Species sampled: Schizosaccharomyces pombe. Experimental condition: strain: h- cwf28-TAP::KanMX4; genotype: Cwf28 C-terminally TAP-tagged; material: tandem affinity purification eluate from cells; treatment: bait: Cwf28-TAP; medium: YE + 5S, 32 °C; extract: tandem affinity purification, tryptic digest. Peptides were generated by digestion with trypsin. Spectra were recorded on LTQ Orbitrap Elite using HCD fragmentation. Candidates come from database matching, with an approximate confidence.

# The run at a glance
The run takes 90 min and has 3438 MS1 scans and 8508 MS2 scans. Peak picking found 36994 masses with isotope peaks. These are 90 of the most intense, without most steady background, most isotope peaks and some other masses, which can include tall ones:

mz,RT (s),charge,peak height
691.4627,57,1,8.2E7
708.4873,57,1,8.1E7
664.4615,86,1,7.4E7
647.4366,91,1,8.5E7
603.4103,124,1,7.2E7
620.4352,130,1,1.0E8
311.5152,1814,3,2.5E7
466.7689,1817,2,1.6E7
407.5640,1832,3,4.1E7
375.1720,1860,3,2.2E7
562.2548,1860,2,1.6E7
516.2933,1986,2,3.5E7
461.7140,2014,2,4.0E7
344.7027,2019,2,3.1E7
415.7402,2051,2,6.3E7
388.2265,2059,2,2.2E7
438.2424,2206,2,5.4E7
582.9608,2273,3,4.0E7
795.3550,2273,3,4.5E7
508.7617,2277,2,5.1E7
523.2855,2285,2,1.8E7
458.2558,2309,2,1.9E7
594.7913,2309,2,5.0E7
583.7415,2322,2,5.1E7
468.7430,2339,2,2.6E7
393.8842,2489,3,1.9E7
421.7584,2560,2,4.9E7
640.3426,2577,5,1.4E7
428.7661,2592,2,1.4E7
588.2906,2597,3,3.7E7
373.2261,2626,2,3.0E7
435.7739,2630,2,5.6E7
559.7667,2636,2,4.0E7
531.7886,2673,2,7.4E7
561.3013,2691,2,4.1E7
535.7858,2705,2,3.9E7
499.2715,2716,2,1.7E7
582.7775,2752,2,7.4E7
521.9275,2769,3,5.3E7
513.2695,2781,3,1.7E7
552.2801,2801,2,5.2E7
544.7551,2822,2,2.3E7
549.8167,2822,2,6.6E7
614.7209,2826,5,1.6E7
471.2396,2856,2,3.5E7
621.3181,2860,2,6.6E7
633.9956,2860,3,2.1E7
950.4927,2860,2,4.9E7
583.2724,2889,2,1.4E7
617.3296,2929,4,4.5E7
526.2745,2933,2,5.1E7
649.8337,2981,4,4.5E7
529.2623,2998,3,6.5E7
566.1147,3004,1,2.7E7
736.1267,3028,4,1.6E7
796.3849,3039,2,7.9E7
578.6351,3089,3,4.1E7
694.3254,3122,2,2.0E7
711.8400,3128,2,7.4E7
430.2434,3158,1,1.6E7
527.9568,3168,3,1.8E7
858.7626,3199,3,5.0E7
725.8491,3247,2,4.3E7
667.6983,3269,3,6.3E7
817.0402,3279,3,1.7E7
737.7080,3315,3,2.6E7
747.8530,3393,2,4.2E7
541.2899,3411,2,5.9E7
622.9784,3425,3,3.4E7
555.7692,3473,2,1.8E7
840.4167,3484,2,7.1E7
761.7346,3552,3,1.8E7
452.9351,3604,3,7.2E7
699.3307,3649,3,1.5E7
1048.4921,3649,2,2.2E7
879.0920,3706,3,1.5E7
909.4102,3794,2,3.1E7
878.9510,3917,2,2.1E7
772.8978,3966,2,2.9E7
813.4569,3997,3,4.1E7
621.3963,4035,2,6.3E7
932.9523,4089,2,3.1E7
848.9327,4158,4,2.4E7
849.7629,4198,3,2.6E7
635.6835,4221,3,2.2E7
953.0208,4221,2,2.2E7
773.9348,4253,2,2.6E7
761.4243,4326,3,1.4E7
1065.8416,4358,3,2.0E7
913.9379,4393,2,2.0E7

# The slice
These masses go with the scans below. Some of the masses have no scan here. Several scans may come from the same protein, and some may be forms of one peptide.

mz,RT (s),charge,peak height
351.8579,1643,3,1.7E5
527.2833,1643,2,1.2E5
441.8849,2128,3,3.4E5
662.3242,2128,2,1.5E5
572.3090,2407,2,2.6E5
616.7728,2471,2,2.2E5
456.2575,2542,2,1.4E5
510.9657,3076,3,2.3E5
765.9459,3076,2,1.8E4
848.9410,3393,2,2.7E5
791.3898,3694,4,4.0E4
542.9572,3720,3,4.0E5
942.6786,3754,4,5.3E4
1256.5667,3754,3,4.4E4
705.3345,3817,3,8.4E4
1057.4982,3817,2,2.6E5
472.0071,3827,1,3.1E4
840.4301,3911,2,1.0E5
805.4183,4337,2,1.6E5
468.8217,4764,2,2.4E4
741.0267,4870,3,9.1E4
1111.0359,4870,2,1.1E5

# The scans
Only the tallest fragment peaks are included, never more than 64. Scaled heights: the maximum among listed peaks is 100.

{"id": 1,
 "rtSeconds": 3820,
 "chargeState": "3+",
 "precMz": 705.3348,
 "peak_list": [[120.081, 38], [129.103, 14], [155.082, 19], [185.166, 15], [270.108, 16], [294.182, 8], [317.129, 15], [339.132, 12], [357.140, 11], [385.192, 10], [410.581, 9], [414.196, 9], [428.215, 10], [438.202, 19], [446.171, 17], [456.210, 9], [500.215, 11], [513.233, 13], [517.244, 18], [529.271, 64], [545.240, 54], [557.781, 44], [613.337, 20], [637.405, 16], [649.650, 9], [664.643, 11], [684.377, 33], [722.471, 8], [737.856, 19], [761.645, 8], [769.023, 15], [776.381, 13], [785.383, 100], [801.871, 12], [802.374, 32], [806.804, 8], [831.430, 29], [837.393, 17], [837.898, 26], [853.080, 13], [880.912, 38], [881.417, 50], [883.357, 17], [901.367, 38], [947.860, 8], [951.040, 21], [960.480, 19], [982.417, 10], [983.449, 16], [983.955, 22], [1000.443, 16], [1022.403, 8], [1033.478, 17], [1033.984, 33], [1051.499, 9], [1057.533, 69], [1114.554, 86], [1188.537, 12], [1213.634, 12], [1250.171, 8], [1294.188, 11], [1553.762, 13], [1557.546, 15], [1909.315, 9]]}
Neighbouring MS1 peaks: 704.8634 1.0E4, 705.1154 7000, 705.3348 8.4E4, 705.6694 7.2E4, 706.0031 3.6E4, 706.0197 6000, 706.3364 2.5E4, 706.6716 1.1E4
Annotated peaks:
y2 +FK	294.182
y5 +GYV	613.337
y6 +A	684.377
y7 +F	831.430
y8 +E	960.480
y9 +P	1057.533
y9^2+	529.271
y10 +G	1114.554
y10^2+	557.781
y11 +V	1213.634
y15^2+	785.383
b3 +MGQ	317.129
b4 +E	446.171
b5 +V	545.240
b9	901.367
b10 +V	1000.443
y1-H2O	129.103
y15-H2O^2+	776.381
b9-H2O	883.357
b10-H2O	982.417
a5	517.244
int PG	155.082
int PGD	270.108
int PGDS	357.140
int GQEV	414.196
int PGDSV	456.210
int PGDSVG	513.233
immonium F	120.081
Assignment: MGQEVPGDSVGPEFAGYVFK [0.99]

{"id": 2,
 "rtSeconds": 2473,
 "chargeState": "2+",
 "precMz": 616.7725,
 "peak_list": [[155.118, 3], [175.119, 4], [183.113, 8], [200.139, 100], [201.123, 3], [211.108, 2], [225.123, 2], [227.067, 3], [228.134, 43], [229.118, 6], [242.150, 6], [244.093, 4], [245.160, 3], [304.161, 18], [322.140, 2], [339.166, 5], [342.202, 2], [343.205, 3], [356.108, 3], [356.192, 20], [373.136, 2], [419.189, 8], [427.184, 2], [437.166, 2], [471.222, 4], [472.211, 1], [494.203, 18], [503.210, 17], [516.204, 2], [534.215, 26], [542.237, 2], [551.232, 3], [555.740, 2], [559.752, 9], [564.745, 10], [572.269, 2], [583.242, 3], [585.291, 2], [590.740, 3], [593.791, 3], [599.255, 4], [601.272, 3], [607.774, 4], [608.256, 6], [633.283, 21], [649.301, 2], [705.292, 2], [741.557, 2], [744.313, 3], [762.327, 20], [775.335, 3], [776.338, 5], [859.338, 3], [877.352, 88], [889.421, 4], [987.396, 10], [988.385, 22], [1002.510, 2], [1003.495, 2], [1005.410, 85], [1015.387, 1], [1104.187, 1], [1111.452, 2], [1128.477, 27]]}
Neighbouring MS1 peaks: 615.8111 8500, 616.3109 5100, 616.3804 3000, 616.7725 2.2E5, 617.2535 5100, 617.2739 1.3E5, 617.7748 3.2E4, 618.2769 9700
Annotated peaks:
y1 +R	175.119
y2 +E	304.161
y3 +D	419.189
y4 +D	534.215
y5 +V	633.283
y6 +E	762.327
y7 +D	877.352
y8 +Q	1005.410
y8^2+	503.210
y9^2+ +L	559.752
b2 +NL	228.134
b3 +Q	356.192
b4 +D	471.222
y4-H2O	516.204
y6-H2O	744.313
y7-H2O	859.338
y8-H2O	987.396
y8-NH3	988.385
y8-H2O^2+	494.203
b2-NH3	211.108
b3-NH3	339.166
a2	200.139
p-NH3^2+	608.256
int EV-CO	201.123
int EV	229.118
int LQ	242.150
int QD	244.093
int QDE	373.136
Assignment: NLQDEVDDER [0.99]

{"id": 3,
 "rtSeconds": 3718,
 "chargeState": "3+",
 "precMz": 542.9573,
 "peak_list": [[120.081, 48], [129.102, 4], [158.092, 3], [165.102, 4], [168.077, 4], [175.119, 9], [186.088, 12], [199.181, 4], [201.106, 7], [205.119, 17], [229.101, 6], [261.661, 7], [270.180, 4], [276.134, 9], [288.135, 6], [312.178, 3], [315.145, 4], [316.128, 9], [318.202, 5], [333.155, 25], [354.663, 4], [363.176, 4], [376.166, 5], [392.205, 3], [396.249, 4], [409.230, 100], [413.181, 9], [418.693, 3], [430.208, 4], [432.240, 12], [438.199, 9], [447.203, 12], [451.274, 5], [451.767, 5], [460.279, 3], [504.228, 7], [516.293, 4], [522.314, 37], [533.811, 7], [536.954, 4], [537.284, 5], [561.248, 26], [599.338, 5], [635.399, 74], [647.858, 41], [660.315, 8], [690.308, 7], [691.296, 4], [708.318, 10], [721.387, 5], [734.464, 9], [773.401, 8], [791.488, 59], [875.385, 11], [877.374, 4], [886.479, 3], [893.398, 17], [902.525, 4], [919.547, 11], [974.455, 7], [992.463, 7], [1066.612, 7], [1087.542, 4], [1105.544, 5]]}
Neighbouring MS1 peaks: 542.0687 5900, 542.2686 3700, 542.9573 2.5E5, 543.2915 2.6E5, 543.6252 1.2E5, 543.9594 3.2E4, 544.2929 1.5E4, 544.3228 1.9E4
Annotated peaks:
y1 +R	175.119
y2 +H	312.178
y3 +P	409.230
y3^2+	205.119
y4 +L	522.314
y4^2+	261.661
y5 +L	635.399
y5^2+	318.202
y6 +V	734.464
y7 +G	791.488
y7^2+	396.249
y8 +Q	919.547
y8^2+	460.279
y9 +F	1066.612
y9^2+	533.811
y11^2+ +PM	647.858
y11^3+	432.240
y12^2+ +F	721.387
b2 +QG	186.088
b3 +F	333.155
b4 +P	430.208
b5 +M	561.248
b6 +F	708.318
b8 +QG	893.398
b9 +V	992.463
b10 +L	1105.544
y3-NH3	392.205
y8-NH3	902.525
y8-NH3^2+	451.767
b2-H2O	168.077
b3-H2O	315.145
b3-NH3	316.128
b4-NH3	413.181
b6-H2O	690.308
b6-NH3	691.296
b8-H2O	875.385
b9-H2O	974.455
b10-H2O	1087.542
a2	158.092
p-H2O^3+	536.954
p-NH3^3+	537.284
int PM-CO	201.106
int PM	229.101
int GVL	270.180
int FQ	276.134
int FPM	376.166
int PMFQ	504.228
int PMFQGV	660.315
immonium F	120.081
Assignment: QGFPMFQGVLLPHR [0.99]

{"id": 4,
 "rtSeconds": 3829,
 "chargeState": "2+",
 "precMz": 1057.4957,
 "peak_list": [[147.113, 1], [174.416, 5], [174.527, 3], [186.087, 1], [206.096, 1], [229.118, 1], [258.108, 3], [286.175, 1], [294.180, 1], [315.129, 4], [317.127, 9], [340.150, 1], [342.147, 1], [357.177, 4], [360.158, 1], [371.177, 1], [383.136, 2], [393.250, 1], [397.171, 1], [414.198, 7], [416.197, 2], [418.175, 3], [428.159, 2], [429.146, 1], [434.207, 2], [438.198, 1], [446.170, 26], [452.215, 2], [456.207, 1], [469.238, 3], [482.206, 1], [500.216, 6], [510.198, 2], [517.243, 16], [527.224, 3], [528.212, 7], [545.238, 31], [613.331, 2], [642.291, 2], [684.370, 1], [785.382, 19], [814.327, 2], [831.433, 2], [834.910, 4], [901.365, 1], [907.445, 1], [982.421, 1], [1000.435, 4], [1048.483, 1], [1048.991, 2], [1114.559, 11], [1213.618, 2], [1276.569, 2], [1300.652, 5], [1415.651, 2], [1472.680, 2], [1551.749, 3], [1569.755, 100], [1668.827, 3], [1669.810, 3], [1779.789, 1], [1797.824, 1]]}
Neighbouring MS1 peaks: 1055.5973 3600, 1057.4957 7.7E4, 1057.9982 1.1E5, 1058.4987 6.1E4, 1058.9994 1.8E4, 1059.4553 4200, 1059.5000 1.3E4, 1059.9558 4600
Same neutral mass as scan 1, at another charge and at about the same time. The peaks in common include that scan's b10, y2, y5, y6, y7, y10, y11 and y15^2+.
Annotated peaks:
y1 +K	147.113
y2 +F	294.180
y3 +V	393.250
y5 +GY	613.331
y6 +A	684.370
y7 +F	831.433
y10 +GPE	1114.559
y11 +V	1213.618
y12 +S	1300.652
y14 +GD	1472.680
y15 +P	1569.755
y15^2+	785.382
y16 +V	1668.827
y16^2+	834.910
b3 +MGQ	317.127
b4 +E	446.170
b5 +V	545.238
b6 +P	642.291
b8 +GD	814.327
b9 +S	901.365
b10 +V	1000.435
y15-H2O	1551.749
b4-H2O	428.159
b4-NH3	429.146
b5-H2O	527.224
b5-NH3	528.212
b10-H2O	982.421
a4	418.175
a5	517.243
p-H2O^2+	1048.483
p-NH3^2+	1048.991
int GQ	186.087
int EV	229.118
int QE	258.108
int GQE	315.129
int QEV	357.177
int GQEV	414.198
int PGDSV	456.207
Assignment: MGQEVPGDSVGPEFAGYVFK [0.99]

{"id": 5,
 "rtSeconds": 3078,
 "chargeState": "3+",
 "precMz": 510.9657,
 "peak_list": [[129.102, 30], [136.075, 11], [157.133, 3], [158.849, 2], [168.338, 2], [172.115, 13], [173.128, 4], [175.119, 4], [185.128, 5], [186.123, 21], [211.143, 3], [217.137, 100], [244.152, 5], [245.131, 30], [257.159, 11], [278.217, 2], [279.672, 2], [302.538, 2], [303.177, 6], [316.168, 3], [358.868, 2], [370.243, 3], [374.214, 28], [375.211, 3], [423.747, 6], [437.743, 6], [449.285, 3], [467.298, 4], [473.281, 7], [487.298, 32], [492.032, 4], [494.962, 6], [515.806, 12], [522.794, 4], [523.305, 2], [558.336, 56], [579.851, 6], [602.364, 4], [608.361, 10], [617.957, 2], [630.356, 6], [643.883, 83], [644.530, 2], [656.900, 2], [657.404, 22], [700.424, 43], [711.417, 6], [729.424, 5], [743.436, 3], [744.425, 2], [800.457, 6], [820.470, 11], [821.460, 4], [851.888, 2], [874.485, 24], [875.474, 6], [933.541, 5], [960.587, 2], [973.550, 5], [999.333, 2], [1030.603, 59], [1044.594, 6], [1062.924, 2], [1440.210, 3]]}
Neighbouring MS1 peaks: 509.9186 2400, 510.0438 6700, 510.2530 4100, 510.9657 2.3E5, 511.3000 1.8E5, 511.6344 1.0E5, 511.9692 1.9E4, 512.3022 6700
Annotated peaks:
y1 +R	175.119
y2 +Q	303.177
y3 +A	374.214
y4 +L	487.298
y4^2+	244.152
y5 +A	558.336
y5^2+	279.672
y6 +V	657.404
y7 +Y	820.470
y8 +L	933.541
y9 +P	1030.603
y9^2+	515.806
y10^2+ +K	579.851
y11^2+ +G	608.361
y12^2+ +A	643.883
y13^2+ +L	700.424
b2 +ML	245.131
b3 +A	316.168
b7	711.417
b8 +Y	874.485
b8^2+	437.743
b9 +V	973.550
b10 +A	1044.594
b10^2+	522.794
a2	217.137
int LA-CO	157.133
int LA	185.128
int GK	186.123
int PL	211.143
int AGK	257.159
int LAGK	370.243
immonium Y	136.075
Assignment: MLAGKPLYVALAQR [0.99]

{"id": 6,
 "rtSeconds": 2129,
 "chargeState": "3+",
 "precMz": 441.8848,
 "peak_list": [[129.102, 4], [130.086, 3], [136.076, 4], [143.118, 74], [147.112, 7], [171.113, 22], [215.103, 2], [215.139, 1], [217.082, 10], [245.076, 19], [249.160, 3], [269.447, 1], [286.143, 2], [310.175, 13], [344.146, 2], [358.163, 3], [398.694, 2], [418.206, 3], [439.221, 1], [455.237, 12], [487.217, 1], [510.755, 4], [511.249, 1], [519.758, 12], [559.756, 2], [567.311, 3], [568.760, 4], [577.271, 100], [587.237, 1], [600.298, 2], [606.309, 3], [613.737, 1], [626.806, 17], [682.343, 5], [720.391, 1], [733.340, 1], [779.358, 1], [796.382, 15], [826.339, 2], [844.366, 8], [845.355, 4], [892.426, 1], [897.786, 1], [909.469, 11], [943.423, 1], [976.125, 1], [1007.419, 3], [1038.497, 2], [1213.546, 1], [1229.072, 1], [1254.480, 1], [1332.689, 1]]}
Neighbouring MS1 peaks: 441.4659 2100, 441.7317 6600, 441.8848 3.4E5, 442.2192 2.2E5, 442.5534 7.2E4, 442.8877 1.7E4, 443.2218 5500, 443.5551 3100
Annotated peaks:
y1 +K	147.112
y2 +Y	310.175
y3 +E	439.221
y4 +K	567.311
y5 +D	682.343
y6 +N	796.382
y6^2+	398.694
y7 +L	909.469
y7^2+	455.237
y8^2+ +E	519.758
y9^2+ +D	577.271
y10^2+ +V	626.806
y10^3+	418.206
b2 +AV	171.113
b3 +D	286.143
y1-H2O	129.102
y1-NH3	130.086
y6-NH3	779.358
y8-H2O^2+	510.755
y8-NH3^2+	511.249
y9-NH3^2+	568.760
a2	143.118
int VD	215.103
int DE-CO	217.082
int DE	245.076
int VDE	344.146
int DEL	358.163
int NDKE	487.217
immonium Y	136.076
Assignment: AVDELNDKEYK [0.99]

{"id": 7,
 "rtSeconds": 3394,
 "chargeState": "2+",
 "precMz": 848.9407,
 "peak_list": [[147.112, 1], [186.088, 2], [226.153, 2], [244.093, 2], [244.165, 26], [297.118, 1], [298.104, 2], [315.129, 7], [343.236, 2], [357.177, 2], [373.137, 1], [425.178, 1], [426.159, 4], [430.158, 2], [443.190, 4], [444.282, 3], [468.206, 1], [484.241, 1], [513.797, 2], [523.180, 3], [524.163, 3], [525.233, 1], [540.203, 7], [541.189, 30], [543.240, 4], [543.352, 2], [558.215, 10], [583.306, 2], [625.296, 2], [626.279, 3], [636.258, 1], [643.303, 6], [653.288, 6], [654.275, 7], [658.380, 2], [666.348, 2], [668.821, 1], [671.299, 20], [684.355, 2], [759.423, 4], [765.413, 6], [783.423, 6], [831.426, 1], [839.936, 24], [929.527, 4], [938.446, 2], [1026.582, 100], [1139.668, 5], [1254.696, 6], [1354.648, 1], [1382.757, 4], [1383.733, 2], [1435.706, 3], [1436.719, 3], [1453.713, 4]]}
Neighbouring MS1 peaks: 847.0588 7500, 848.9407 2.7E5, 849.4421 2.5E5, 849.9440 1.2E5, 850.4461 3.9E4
Annotated peaks:
y1 +K	147.112
y2 +P	244.165
y3 +V	343.236
y4 +T	444.282
y5 +V	543.352
y6 +D	658.380
y7 +T	759.423
y9 +GL	929.527
y10 +P	1026.582
y10^2+	513.797
y11 +I	1139.668
y12 +D	1254.696
y13 +Q	1382.757
b2 +QG	186.088
b3 +E	315.129
b4 +Q	443.190
b5 +D	558.215
b6 +I	671.299
b9 +PGL	938.446
b13	1354.648
b14 +V	1453.713
y2-H2O	226.153
b3-H2O	297.118
b3-NH3	298.104
b4-H2O	425.178
b4-NH3	426.159
b5-H2O	540.203
b5-NH3	541.189
b6-H2O	653.288
b6-NH3	654.275
b14-H2O	1435.706
a6	643.303
p-H2O^2+	839.936
int QD	244.093
int QDI	357.177
int EQD	373.137
int GEQD	430.158
int PGLTD	484.241
int PGLTDV	583.306
b14-H2O M+1	1436.719
Assignment: QGEQDIPGLTDVTVPK [0.99]

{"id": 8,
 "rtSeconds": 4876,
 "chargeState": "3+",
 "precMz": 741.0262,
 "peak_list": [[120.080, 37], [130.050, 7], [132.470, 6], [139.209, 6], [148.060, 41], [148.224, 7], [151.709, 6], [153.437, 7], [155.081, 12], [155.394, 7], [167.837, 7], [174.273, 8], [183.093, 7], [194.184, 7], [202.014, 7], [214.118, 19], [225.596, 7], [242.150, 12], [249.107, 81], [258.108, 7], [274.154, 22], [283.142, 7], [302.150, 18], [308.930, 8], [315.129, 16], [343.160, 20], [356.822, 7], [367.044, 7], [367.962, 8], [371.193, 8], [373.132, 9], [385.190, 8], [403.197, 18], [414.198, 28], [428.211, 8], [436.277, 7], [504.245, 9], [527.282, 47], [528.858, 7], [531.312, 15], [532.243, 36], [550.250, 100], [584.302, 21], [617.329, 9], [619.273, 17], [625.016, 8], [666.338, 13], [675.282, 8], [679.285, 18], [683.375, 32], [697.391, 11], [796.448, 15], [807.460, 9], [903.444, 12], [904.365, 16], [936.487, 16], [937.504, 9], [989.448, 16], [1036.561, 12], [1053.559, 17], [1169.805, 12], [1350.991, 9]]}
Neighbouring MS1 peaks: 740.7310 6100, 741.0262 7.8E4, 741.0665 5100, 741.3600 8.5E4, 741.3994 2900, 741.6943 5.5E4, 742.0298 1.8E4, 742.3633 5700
Annotated peaks:
y1 +E	148.060
y2 +T	249.107
y5 +PGF	550.250
y6 +E	679.285
b2 +VN	214.118
b3 +E	343.160
b4 +A	414.198
b5 +I	527.282
b6 +G	584.302
b7 +V	683.375
b8 +L	796.448
b10 +QE	1053.559
y1-H2O	130.050
y5-H2O	532.243
y8-H2O	904.365
b7-NH3	666.338
int PG	155.081
int LQ	242.150
int QE	258.108
int PGF	302.150
int NEA	315.129
int LQE	371.193
int DQE	373.132
int PGFT	403.197
int NEAI	428.211
int QEFV	504.245
immonium F	120.080
Assignment: VNEAIGVLQEFVDQEPGFTE [0.99]

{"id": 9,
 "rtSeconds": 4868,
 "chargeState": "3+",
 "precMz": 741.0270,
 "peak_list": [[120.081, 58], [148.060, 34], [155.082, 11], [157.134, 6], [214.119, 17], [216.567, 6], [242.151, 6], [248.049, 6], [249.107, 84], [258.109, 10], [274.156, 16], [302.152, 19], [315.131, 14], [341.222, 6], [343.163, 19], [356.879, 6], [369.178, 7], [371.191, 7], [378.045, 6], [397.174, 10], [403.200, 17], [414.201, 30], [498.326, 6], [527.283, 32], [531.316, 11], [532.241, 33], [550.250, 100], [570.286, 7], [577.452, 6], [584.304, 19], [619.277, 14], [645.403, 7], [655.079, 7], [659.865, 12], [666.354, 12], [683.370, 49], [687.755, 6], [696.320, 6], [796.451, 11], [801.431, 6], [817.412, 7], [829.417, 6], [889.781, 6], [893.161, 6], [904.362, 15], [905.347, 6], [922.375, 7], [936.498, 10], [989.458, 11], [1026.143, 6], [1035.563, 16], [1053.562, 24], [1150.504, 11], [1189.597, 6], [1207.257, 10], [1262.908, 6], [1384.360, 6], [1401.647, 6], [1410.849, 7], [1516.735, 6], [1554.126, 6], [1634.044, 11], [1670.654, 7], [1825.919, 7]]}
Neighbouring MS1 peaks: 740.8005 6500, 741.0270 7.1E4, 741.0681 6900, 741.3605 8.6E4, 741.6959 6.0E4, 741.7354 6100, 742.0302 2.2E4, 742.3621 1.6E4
Same precursor as scan 8 and at about the same time. The peaks in common include that scan's b5, b6, b7, b8, b10, y1, y2 and y5.
Annotated peaks:
y1 +E	148.060
y2 +T	249.107
y5 +PGF	550.250
y8 +DQE	922.375
b2 +VN	214.119
b3 +E	343.163
b4 +A	414.201
b5 +I	527.283
b6 +G	584.304
b7 +V	683.370
b8 +L	796.451
b10 +QE	1053.562
b17	1825.919
y5-H2O	532.241
y8-H2O	904.362
y8-NH3	905.347
y10-H2O	1150.504
b4-NH3	397.174
b7-NH3	666.354
b10-H2O	1035.563
int PG	155.082
int LQ	242.151
int QE	258.109
int PGF	302.152
int NEA	315.131
int LQE	371.191
int PGFT	403.200
immonium F	120.081
Assignment: VNEAIGVLQEFVDQEPGFTE [0.99]

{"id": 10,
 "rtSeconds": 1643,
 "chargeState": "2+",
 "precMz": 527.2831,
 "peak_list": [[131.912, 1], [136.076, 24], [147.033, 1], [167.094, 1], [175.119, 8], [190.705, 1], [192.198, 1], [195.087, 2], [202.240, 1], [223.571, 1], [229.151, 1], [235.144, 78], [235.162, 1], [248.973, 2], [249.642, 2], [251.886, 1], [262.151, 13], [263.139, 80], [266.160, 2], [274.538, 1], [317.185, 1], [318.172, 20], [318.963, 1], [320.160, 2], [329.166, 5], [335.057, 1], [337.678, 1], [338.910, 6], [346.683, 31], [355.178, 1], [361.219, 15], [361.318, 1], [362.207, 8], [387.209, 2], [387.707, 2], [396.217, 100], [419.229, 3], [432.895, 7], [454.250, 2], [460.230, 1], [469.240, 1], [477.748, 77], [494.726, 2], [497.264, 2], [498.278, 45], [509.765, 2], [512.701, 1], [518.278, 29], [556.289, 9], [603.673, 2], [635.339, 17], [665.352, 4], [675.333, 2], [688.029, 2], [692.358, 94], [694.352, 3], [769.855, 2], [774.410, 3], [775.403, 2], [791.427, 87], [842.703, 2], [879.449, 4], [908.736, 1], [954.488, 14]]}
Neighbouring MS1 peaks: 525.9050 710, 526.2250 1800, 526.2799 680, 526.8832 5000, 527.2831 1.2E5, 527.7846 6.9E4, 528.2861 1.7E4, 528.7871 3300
Annotated peaks:
y1 +R	175.119
y2 +S	262.151
y3 +V	361.219
y4 +H	498.278
y4^2+	249.642
y5 +H	635.339
y5^2+	318.172
y6 +G	692.358
y6^2+	346.683
y7 +V	791.427
y7^2+	396.217
y8 +Y	954.488
y8^2+	477.748
b2 +VY	263.139
b3 +V	362.207
b4 +G	419.229
b5 +H	556.289
b8 +HVS	879.449
y6-H2O^2+	337.678
y7-H2O^2+	387.209
y8-NH3^2+	469.240
b6-H2O	675.333
b7-H2O	774.410
b7-H2O^2+	387.707
a2	235.144
p-H2O^2+	518.278
int GH-CO	167.094
int GH	195.087
int YVG	320.160
immonium Y	136.076
Assignment: VYVGHHVSR [0.99]

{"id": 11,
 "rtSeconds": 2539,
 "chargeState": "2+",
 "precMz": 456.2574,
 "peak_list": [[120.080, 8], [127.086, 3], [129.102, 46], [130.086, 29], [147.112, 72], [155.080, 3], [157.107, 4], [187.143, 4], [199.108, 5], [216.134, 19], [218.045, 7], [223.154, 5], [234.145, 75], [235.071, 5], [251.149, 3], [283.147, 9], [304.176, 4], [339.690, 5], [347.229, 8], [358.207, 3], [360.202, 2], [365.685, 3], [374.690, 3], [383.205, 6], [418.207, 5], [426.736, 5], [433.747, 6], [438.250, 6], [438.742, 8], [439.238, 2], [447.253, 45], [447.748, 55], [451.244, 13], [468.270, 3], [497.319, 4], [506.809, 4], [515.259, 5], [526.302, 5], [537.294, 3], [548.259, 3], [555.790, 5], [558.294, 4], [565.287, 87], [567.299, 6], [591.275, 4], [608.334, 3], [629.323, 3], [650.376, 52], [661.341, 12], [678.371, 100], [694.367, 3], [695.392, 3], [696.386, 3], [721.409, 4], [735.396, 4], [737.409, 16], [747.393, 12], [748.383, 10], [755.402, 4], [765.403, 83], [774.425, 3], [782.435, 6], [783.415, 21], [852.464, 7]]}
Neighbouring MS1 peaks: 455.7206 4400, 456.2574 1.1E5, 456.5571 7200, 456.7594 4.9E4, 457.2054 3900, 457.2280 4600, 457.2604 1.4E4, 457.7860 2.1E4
Annotated peaks:
y1 +K	147.112
y2 +S	234.145
y3 +L	347.229
y5 +FN	608.334
y6 +F	755.402
b2 +RF	304.176
b3 +F	451.244
b4 +N	565.287
b4^2+	283.147
b5 +L	678.371
b5^2+	339.690
b6 +S	765.403
b6^2+	383.205
y1-H2O	129.102
y1-NH3	130.086
y2-H2O	216.134
b4-NH3	548.259
b5-NH3	661.341
b6-H2O	747.393
b6-NH3	748.383
b6-NH3^2+	374.690
a4	537.294
a5	650.376
a6	737.409
p-H2O^2+	447.253
p-NH3^2+	447.748
immonium F	120.080
Assignment: RFFNLSK [0.99]

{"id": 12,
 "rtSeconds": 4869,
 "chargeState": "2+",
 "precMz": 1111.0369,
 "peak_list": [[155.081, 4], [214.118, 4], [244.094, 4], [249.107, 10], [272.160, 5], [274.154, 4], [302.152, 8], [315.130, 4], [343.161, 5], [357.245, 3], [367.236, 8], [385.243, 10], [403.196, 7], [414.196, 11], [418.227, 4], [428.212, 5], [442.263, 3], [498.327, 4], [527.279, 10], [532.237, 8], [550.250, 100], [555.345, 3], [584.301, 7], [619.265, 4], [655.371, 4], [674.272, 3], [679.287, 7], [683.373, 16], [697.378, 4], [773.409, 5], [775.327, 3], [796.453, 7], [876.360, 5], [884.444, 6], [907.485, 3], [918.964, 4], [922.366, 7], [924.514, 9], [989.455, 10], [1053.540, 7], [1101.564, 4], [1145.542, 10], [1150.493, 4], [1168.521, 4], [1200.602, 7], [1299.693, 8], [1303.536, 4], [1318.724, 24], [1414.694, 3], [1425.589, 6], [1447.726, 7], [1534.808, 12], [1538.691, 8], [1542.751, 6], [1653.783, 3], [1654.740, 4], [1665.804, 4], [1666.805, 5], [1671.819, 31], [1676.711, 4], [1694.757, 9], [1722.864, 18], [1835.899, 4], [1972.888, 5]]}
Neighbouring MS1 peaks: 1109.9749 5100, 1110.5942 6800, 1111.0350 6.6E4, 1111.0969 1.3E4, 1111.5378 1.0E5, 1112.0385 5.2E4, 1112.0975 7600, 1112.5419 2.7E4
The same neutral mass as scan 9, at another charge and at about the same time. Shared peaks include that scan's b5, b6, b7, b8, b10, y2, y5 and y8.
Annotated peaks:
y2 +TE	249.107
y5 +PGF	550.250
y6 +E	679.287
y8 +DQ	922.366
y10 +FV	1168.521
y12 +QE	1425.589
y13 +L	1538.691
b2 +VN	214.118
b3 +E	343.161
b4 +A	414.196
b5 +I	527.279
b6 +G	584.301
b7 +V	683.373
b8 +L	796.453
b9 +Q	924.514
b10 +E	1053.540
b11 +F	1200.602
b12 +V	1299.693
b13 +D	1414.694
b14 +Q	1542.751
b15 +E	1671.819
y5-H2O	532.237
y10-H2O	1150.493
b9-NH3	907.485
b15-H2O	1653.783
a7	655.371
int PG	155.081
int NE	244.094
int NEA	315.130
int PGFT	403.196
int NEAI	428.212
Assignment: VNEAIGVLQEFVDQEPGFTE [0.99]

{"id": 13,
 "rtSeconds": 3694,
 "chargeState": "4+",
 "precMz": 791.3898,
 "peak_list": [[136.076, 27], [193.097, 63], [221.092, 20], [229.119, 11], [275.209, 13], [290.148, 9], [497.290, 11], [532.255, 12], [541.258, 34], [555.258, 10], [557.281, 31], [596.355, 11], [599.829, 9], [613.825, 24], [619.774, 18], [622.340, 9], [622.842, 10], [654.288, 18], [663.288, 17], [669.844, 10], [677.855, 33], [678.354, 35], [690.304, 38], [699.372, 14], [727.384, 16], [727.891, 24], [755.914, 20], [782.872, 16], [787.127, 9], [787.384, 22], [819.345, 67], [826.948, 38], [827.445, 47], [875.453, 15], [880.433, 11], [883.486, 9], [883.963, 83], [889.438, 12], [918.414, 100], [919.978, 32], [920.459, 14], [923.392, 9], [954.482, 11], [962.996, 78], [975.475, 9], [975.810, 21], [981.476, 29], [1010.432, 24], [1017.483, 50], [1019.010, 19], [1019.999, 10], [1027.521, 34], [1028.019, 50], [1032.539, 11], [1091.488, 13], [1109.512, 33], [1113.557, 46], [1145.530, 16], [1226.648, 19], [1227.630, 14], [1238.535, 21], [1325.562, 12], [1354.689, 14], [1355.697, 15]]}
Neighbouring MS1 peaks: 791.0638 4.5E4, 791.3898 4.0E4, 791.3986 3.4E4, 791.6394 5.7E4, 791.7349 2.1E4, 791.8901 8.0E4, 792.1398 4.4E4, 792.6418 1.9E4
Annotated peaks:
y2 +KK	275.209
y9	1032.539
y12^2+ +EHV	699.372
y13^2+ +I	755.914
y15^2+ +AA	826.948
y16^2+ +N	883.963
y18^2+ +SA	962.996
y19^2+ +E	1027.521
y24^3+	880.433
y27^3+ +GFV	981.476
b2 +GY	221.092
b8	923.392
b9 +S	1010.432
b10 +V	1109.512
b10^2+	555.258
b11 +E	1238.535
b11^2+	619.774
b12 +S	1325.562
b12^2+	663.288
y16-NH3^2+	875.453
y18-NH3^2+	954.482
y19-NH3^2+	1019.010
b10-H2O	1091.488
b12-H2O^2+	654.288
a2	193.097
p-NH3^4+	787.127
int VE	229.119
immonium Y	136.076
p-NH3^4+ M+1	787.384
y15^2+ M+1	827.445
y19^2+ M+1	1028.019
Assignment: GYGFVHFDSVESANAAIEHVNGMLLNDKK [0.90]
Likely also present: FVHLVSTVDDLQVVEDDAVDR (3+), giving y2 290.148, b4 497.290, b5 596.355, y6 690.304, y7 819.345, y8 918.414, y9 1017.483, b10 1113.557, b12 1354.689

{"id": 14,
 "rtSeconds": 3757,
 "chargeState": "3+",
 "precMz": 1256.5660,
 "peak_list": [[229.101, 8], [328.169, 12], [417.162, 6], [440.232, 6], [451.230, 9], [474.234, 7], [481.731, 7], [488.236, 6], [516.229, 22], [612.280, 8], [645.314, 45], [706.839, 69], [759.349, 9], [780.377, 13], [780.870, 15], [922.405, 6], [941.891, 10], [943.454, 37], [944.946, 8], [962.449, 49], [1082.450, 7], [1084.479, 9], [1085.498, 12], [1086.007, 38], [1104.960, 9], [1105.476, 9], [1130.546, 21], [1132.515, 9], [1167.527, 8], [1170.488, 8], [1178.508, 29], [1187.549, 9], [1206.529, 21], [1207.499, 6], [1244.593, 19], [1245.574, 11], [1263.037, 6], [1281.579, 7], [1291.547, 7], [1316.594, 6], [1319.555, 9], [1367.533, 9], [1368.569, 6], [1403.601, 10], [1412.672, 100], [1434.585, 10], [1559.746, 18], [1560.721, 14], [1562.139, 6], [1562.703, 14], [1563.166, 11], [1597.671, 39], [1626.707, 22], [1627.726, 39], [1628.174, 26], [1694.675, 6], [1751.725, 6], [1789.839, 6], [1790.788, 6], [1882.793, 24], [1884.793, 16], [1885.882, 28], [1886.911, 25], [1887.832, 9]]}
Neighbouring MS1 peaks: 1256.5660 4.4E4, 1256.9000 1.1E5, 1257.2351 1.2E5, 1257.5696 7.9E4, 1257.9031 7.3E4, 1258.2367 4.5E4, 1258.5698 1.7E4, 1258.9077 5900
Annotated peaks:
y6	645.314
y9 +PGY	962.449
y9^2+	481.731
y11 +PA	1130.546
y12 +G	1187.549
y13 +G	1244.593
y15 +PA	1412.672
y15^2+	706.839
y16 +F	1559.746
y16^2+	780.377
y19 +PTQ	1885.882
y19^2+	943.454
y22^2+ +PGM	1086.007
y23^2+ +Y	1167.527
y25^2+ +PM	1281.579
y32^2+	1626.707
b4	417.162
b5 +V	516.229
b12	1206.529
b15 +PMY	1597.671
b17 +PG	1751.725
b18 +M	1882.793
b18^2+	941.891
b21^2+ +PTQ	1104.960
b22^2+ +F	1178.508
b26^2+	1319.555
b28^2+ +PA	1403.601
a5	488.236
int MP	229.101
int PMV	328.169
int PAGGPA	451.230
int PTQF	474.234
int PGMPTQ	612.280
Assignment: GMPMVPGHNGPMPMYPGMPTQFPAGGPAPGYPGMNAR [0.90]

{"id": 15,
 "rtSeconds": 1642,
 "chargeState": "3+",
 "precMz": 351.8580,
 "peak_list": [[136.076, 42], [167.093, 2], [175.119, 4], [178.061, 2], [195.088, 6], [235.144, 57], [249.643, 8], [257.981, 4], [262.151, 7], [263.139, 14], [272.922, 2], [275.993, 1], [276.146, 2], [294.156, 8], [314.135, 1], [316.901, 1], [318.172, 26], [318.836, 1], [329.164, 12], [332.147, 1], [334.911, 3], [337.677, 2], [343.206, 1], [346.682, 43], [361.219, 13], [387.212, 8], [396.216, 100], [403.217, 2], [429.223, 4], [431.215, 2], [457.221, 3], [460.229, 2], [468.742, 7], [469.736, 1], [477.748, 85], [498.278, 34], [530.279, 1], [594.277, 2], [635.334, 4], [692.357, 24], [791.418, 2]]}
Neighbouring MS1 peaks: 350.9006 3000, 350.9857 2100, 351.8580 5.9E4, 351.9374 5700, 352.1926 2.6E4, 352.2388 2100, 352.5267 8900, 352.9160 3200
Same neutral mass as scan 10, in a different charge state and at about the same time. Shared peaks include scan 10's y4, y4^2+, y5, y5^2+, y6, y6^2+, y7^2+ and y8^2+.
Annotated peaks:
y1 +R	175.119
y2 +S	262.151
y3 +V	361.219
y4 +H	498.278
y4^2+	249.643
y5 +H	635.334
y5^2+	318.172
y6 +G	692.357
y6^2+	346.682
y7^2+ +V	396.216
y8^2+ +Y	477.748
y8^3+	318.836
b2 +VY	263.139
y3-H2O	343.206
y6-H2O^2+	337.677
y7-H2O^2+	387.212
y8-H2O^2+	468.742
a2	235.144
int GH-CO	167.093
int GH	195.088
int VGH	294.156
int GHH	332.147
int VGHH	431.215
int YVGH	457.221
immonium Y	136.076
Assignment: VYVGHHVSR [0.99]

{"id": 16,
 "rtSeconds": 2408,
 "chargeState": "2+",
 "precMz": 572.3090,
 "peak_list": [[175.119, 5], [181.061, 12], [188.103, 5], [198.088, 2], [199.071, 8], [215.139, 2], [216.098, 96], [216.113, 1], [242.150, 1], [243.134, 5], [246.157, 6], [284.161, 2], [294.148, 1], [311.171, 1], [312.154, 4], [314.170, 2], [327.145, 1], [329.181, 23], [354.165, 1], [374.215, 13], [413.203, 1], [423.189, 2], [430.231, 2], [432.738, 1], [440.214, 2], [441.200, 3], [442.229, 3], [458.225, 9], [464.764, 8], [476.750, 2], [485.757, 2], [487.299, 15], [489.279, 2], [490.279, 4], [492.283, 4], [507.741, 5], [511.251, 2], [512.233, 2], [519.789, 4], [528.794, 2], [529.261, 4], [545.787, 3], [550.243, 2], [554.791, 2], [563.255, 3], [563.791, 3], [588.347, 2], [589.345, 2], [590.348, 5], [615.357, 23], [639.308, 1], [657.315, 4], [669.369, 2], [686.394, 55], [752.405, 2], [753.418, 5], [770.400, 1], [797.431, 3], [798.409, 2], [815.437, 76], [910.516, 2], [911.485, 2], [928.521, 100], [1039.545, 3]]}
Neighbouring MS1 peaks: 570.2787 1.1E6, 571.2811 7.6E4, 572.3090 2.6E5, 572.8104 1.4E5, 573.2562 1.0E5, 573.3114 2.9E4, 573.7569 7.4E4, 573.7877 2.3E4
Annotated peaks:
y1 +R	175.119
y2 +A	246.157
y3 +Q	374.215
y4 +I	487.299
y5 +Q	615.357
y6 +A	686.394
y7 +E	815.437
y8 +L	928.521
y8^2+	464.764
y9^2+ +Q	528.794
b2 +SQ	216.098
b3 +L	329.181
b4 +E	458.225
b5 +A	529.261
b6 +Q	657.315
b7 +I	770.400
y6-NH3	669.369
y7-H2O	797.431
y7-NH3	798.409
y8-H2O	910.516
y9-NH3	1039.545
y9-H2O^2+	519.789
b2-H2O	198.088
b2-NH3	199.071
b3-H2O	311.171
b3-NH3	312.154
b4-H2O	440.214
b4-NH3	441.200
b5-H2O	511.251
b5-NH3	512.233
b6-H2O	639.308
a2	188.103
a4	430.231
p-NH3^2+	563.791
int LE-CO	215.139
int QL	242.150
int LE	243.134
int LEA	314.170
int QLEA	442.229
Assignment: SQLEAQIQAR [0.99]

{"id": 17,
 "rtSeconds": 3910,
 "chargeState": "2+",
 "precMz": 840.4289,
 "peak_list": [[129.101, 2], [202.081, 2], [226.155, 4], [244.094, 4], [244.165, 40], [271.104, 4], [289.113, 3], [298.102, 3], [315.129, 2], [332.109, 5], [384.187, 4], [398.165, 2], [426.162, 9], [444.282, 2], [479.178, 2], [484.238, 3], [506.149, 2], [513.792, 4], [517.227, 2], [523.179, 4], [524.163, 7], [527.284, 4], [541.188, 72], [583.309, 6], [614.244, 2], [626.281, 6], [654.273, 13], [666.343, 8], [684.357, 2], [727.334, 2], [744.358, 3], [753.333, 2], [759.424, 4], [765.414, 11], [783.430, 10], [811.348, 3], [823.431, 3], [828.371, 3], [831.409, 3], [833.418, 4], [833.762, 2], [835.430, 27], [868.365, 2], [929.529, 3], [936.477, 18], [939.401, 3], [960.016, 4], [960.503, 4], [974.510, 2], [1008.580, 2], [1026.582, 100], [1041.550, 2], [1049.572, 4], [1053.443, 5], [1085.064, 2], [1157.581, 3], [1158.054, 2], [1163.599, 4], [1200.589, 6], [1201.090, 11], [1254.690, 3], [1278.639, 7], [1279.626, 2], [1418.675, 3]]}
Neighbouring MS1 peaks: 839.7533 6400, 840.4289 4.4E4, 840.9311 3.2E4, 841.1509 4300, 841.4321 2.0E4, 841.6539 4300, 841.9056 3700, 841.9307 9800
Against scan 7, the neutral mass is about 17.02 Da lighter. Shared peaks include scan 7's y2, y4, y7, y9, y10, y10^2+ and y12. Shifted by that mass: scan 7's b3 to 298.102, b4 to 426.162, b5 to 541.188, b6 to 654.273.
Annotated peaks:
y2 +PK	244.165
y4 +TV	444.282
y7 +TDV	759.424
y9 +GL	929.529
y10 +P	1026.582
y10^2+	513.792
y12 +DI	1254.690
b3 +[Gln->pyro-Glu]-QGE	298.102
b4 +Q	426.162
b5 +D	541.188
b6 +I	654.273
y1-H2O	129.101
y2-H2O	226.155
y10-H2O	1008.580
b5-H2O	523.179
b5-NH3	524.163
b14-H2O	1418.675
a4	398.165
a6	626.281
int QD	244.094
int GEQ	315.129
int PGLTD	484.238
int PGLTDV	583.309
Assignment: [Gln->pyro-Glu]-QGEQDIPGLTDVTVPK [0.99]

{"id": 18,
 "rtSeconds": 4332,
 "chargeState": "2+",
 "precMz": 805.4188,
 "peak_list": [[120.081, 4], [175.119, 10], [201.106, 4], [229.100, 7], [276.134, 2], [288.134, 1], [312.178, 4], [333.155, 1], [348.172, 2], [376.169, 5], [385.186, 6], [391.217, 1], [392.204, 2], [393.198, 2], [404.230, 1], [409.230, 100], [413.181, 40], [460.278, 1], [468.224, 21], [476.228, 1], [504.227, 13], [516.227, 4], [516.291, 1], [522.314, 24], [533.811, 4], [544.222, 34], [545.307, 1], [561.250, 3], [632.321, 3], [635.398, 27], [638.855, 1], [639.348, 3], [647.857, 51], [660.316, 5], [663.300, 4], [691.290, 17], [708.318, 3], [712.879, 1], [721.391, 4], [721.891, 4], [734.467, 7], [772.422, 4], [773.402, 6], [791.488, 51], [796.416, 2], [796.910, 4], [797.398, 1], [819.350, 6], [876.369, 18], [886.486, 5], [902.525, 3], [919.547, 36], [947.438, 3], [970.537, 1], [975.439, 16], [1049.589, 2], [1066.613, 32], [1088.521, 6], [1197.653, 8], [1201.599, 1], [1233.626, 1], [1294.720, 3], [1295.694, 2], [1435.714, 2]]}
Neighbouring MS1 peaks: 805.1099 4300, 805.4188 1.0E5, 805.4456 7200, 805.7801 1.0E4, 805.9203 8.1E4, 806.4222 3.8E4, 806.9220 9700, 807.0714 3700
Against scan 3, this peptide measures about 17.03 Da lighter. The peaks in common include that scan's y6, y7, y8, y8^2+, y9, y9^2+, y11^2+ and y12^2+. Shifted by that mass: that scan's b4 to 413.181, b5 to 544.222, b6 to 691.290, b8 to 876.369, b9 to 975.439.
Annotated peaks:
y1 +R	175.119
y2 +H	312.178
y3 +P	409.230
y4 +L	522.314
y5 +L	635.398
y6 +V	734.467
y7 +G	791.488
y8 +Q	919.547
y8^2+	460.278
y9 +F	1066.613
y9^2+	533.811
y10 +M	1197.653
y11^2+ +P	647.857
y12^2+ +F	721.391
b4	413.181
b5 +M	544.222
b6 +F	691.290
b7 +Q	819.350
b8 +G	876.369
b9 +V	975.439
b10 +L	1088.521
b11 +L	1201.599
b13 +PH	1435.714
y3-H2O	391.217
y3-NH3	392.204
y8-NH3	902.525
y9-NH3	1049.589
y11-NH3^2+	639.348
y12-NH3^2+	712.879
a3	288.134
a4	385.186
a5	516.227
a6	663.300
a9	947.438
p-H2O^2+	796.416
p-NH3^2+	796.910
int PM-CO	201.106
int PM	229.100
int FQ	276.134
int FQG	333.155
int FPM	376.169
int PMFQ	504.227
int PMFQG	561.250
int PMFQGV	660.316
immonium F	120.081
y12^2+ M+1	721.891
Assignment: [Gln->pyro-Glu]-QGFPMFQGVLLPHR [0.99]

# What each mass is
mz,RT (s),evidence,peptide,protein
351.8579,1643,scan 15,VYVGHHVSR,pab1
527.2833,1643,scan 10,VYVGHHVSR,pab1
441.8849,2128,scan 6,AVDELNDKEYK,pab1
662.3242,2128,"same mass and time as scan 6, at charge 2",AVDELNDKEYK,pab1
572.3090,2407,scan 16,SQLEAQIQAR,pab1
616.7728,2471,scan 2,NLQDEVDDER,pab1
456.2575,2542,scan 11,RFFNLSK,rps602 (or a close relative)
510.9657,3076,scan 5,MLAGKPLYVALAQR,pab1
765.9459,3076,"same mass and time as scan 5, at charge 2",MLAGKPLYVALAQR,pab1
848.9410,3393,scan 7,QGEQDIPGLTDVTVPK,rps602 (or a close relative)
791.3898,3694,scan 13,GYGFVHFDSVESANAAIEHVNGMLLNDKK,pab1
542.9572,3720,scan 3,QGFPMFQGVLLPHR,rps602 (or a close relative)
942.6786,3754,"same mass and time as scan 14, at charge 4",GMPMVPGHNGPMPMYPGMPTQFPAGGPAPGYPGMNAR,pab1
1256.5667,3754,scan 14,GMPMVPGHNGPMPMYPGMPTQFPAGGPAPGYPGMNAR,pab1
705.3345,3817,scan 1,MGQEVPGDSVGPEFAGYVFK,rps602 (or a close relative)
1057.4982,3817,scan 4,MGQEVPGDSVGPEFAGYVFK,rps602 (or a close relative)
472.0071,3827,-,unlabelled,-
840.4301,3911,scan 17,[Gln->pyro-Glu]-QGEQDIPGLTDVTVPK,rps602 (or a close relative)
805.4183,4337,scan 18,[Gln->pyro-Glu]-QGFPMFQGVLLPHR,rps602 (or a close relative)
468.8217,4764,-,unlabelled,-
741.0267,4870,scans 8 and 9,VNEAIGVLQEFVDQEPGFTE,pab1
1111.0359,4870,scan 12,VNEAIGVLQEFVDQEPGFTE,pab1

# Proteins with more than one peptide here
- Scans 1, 3, 4, 7, 11, 17 and 18: 4 peptides of Small ribosomal subunit protein eS6B (rps602, Q9C0Z7). These scans cover residues 32-51, 59-72, 116-131 and 143-149 of its 239 residues. Each could also come from a close relative.
- Scans 2, 5, 6, 8, 9, 10, 12, 13, 14, 15 and 16: 8 peptides of Polyadenylate-binding protein, cytoplasmic and nuclear (pab1, P31209). These scans cover residues 209-246, 317-327, 370-379, 428-441, 447-456, 499-535 and 634-653 of its 653 residues.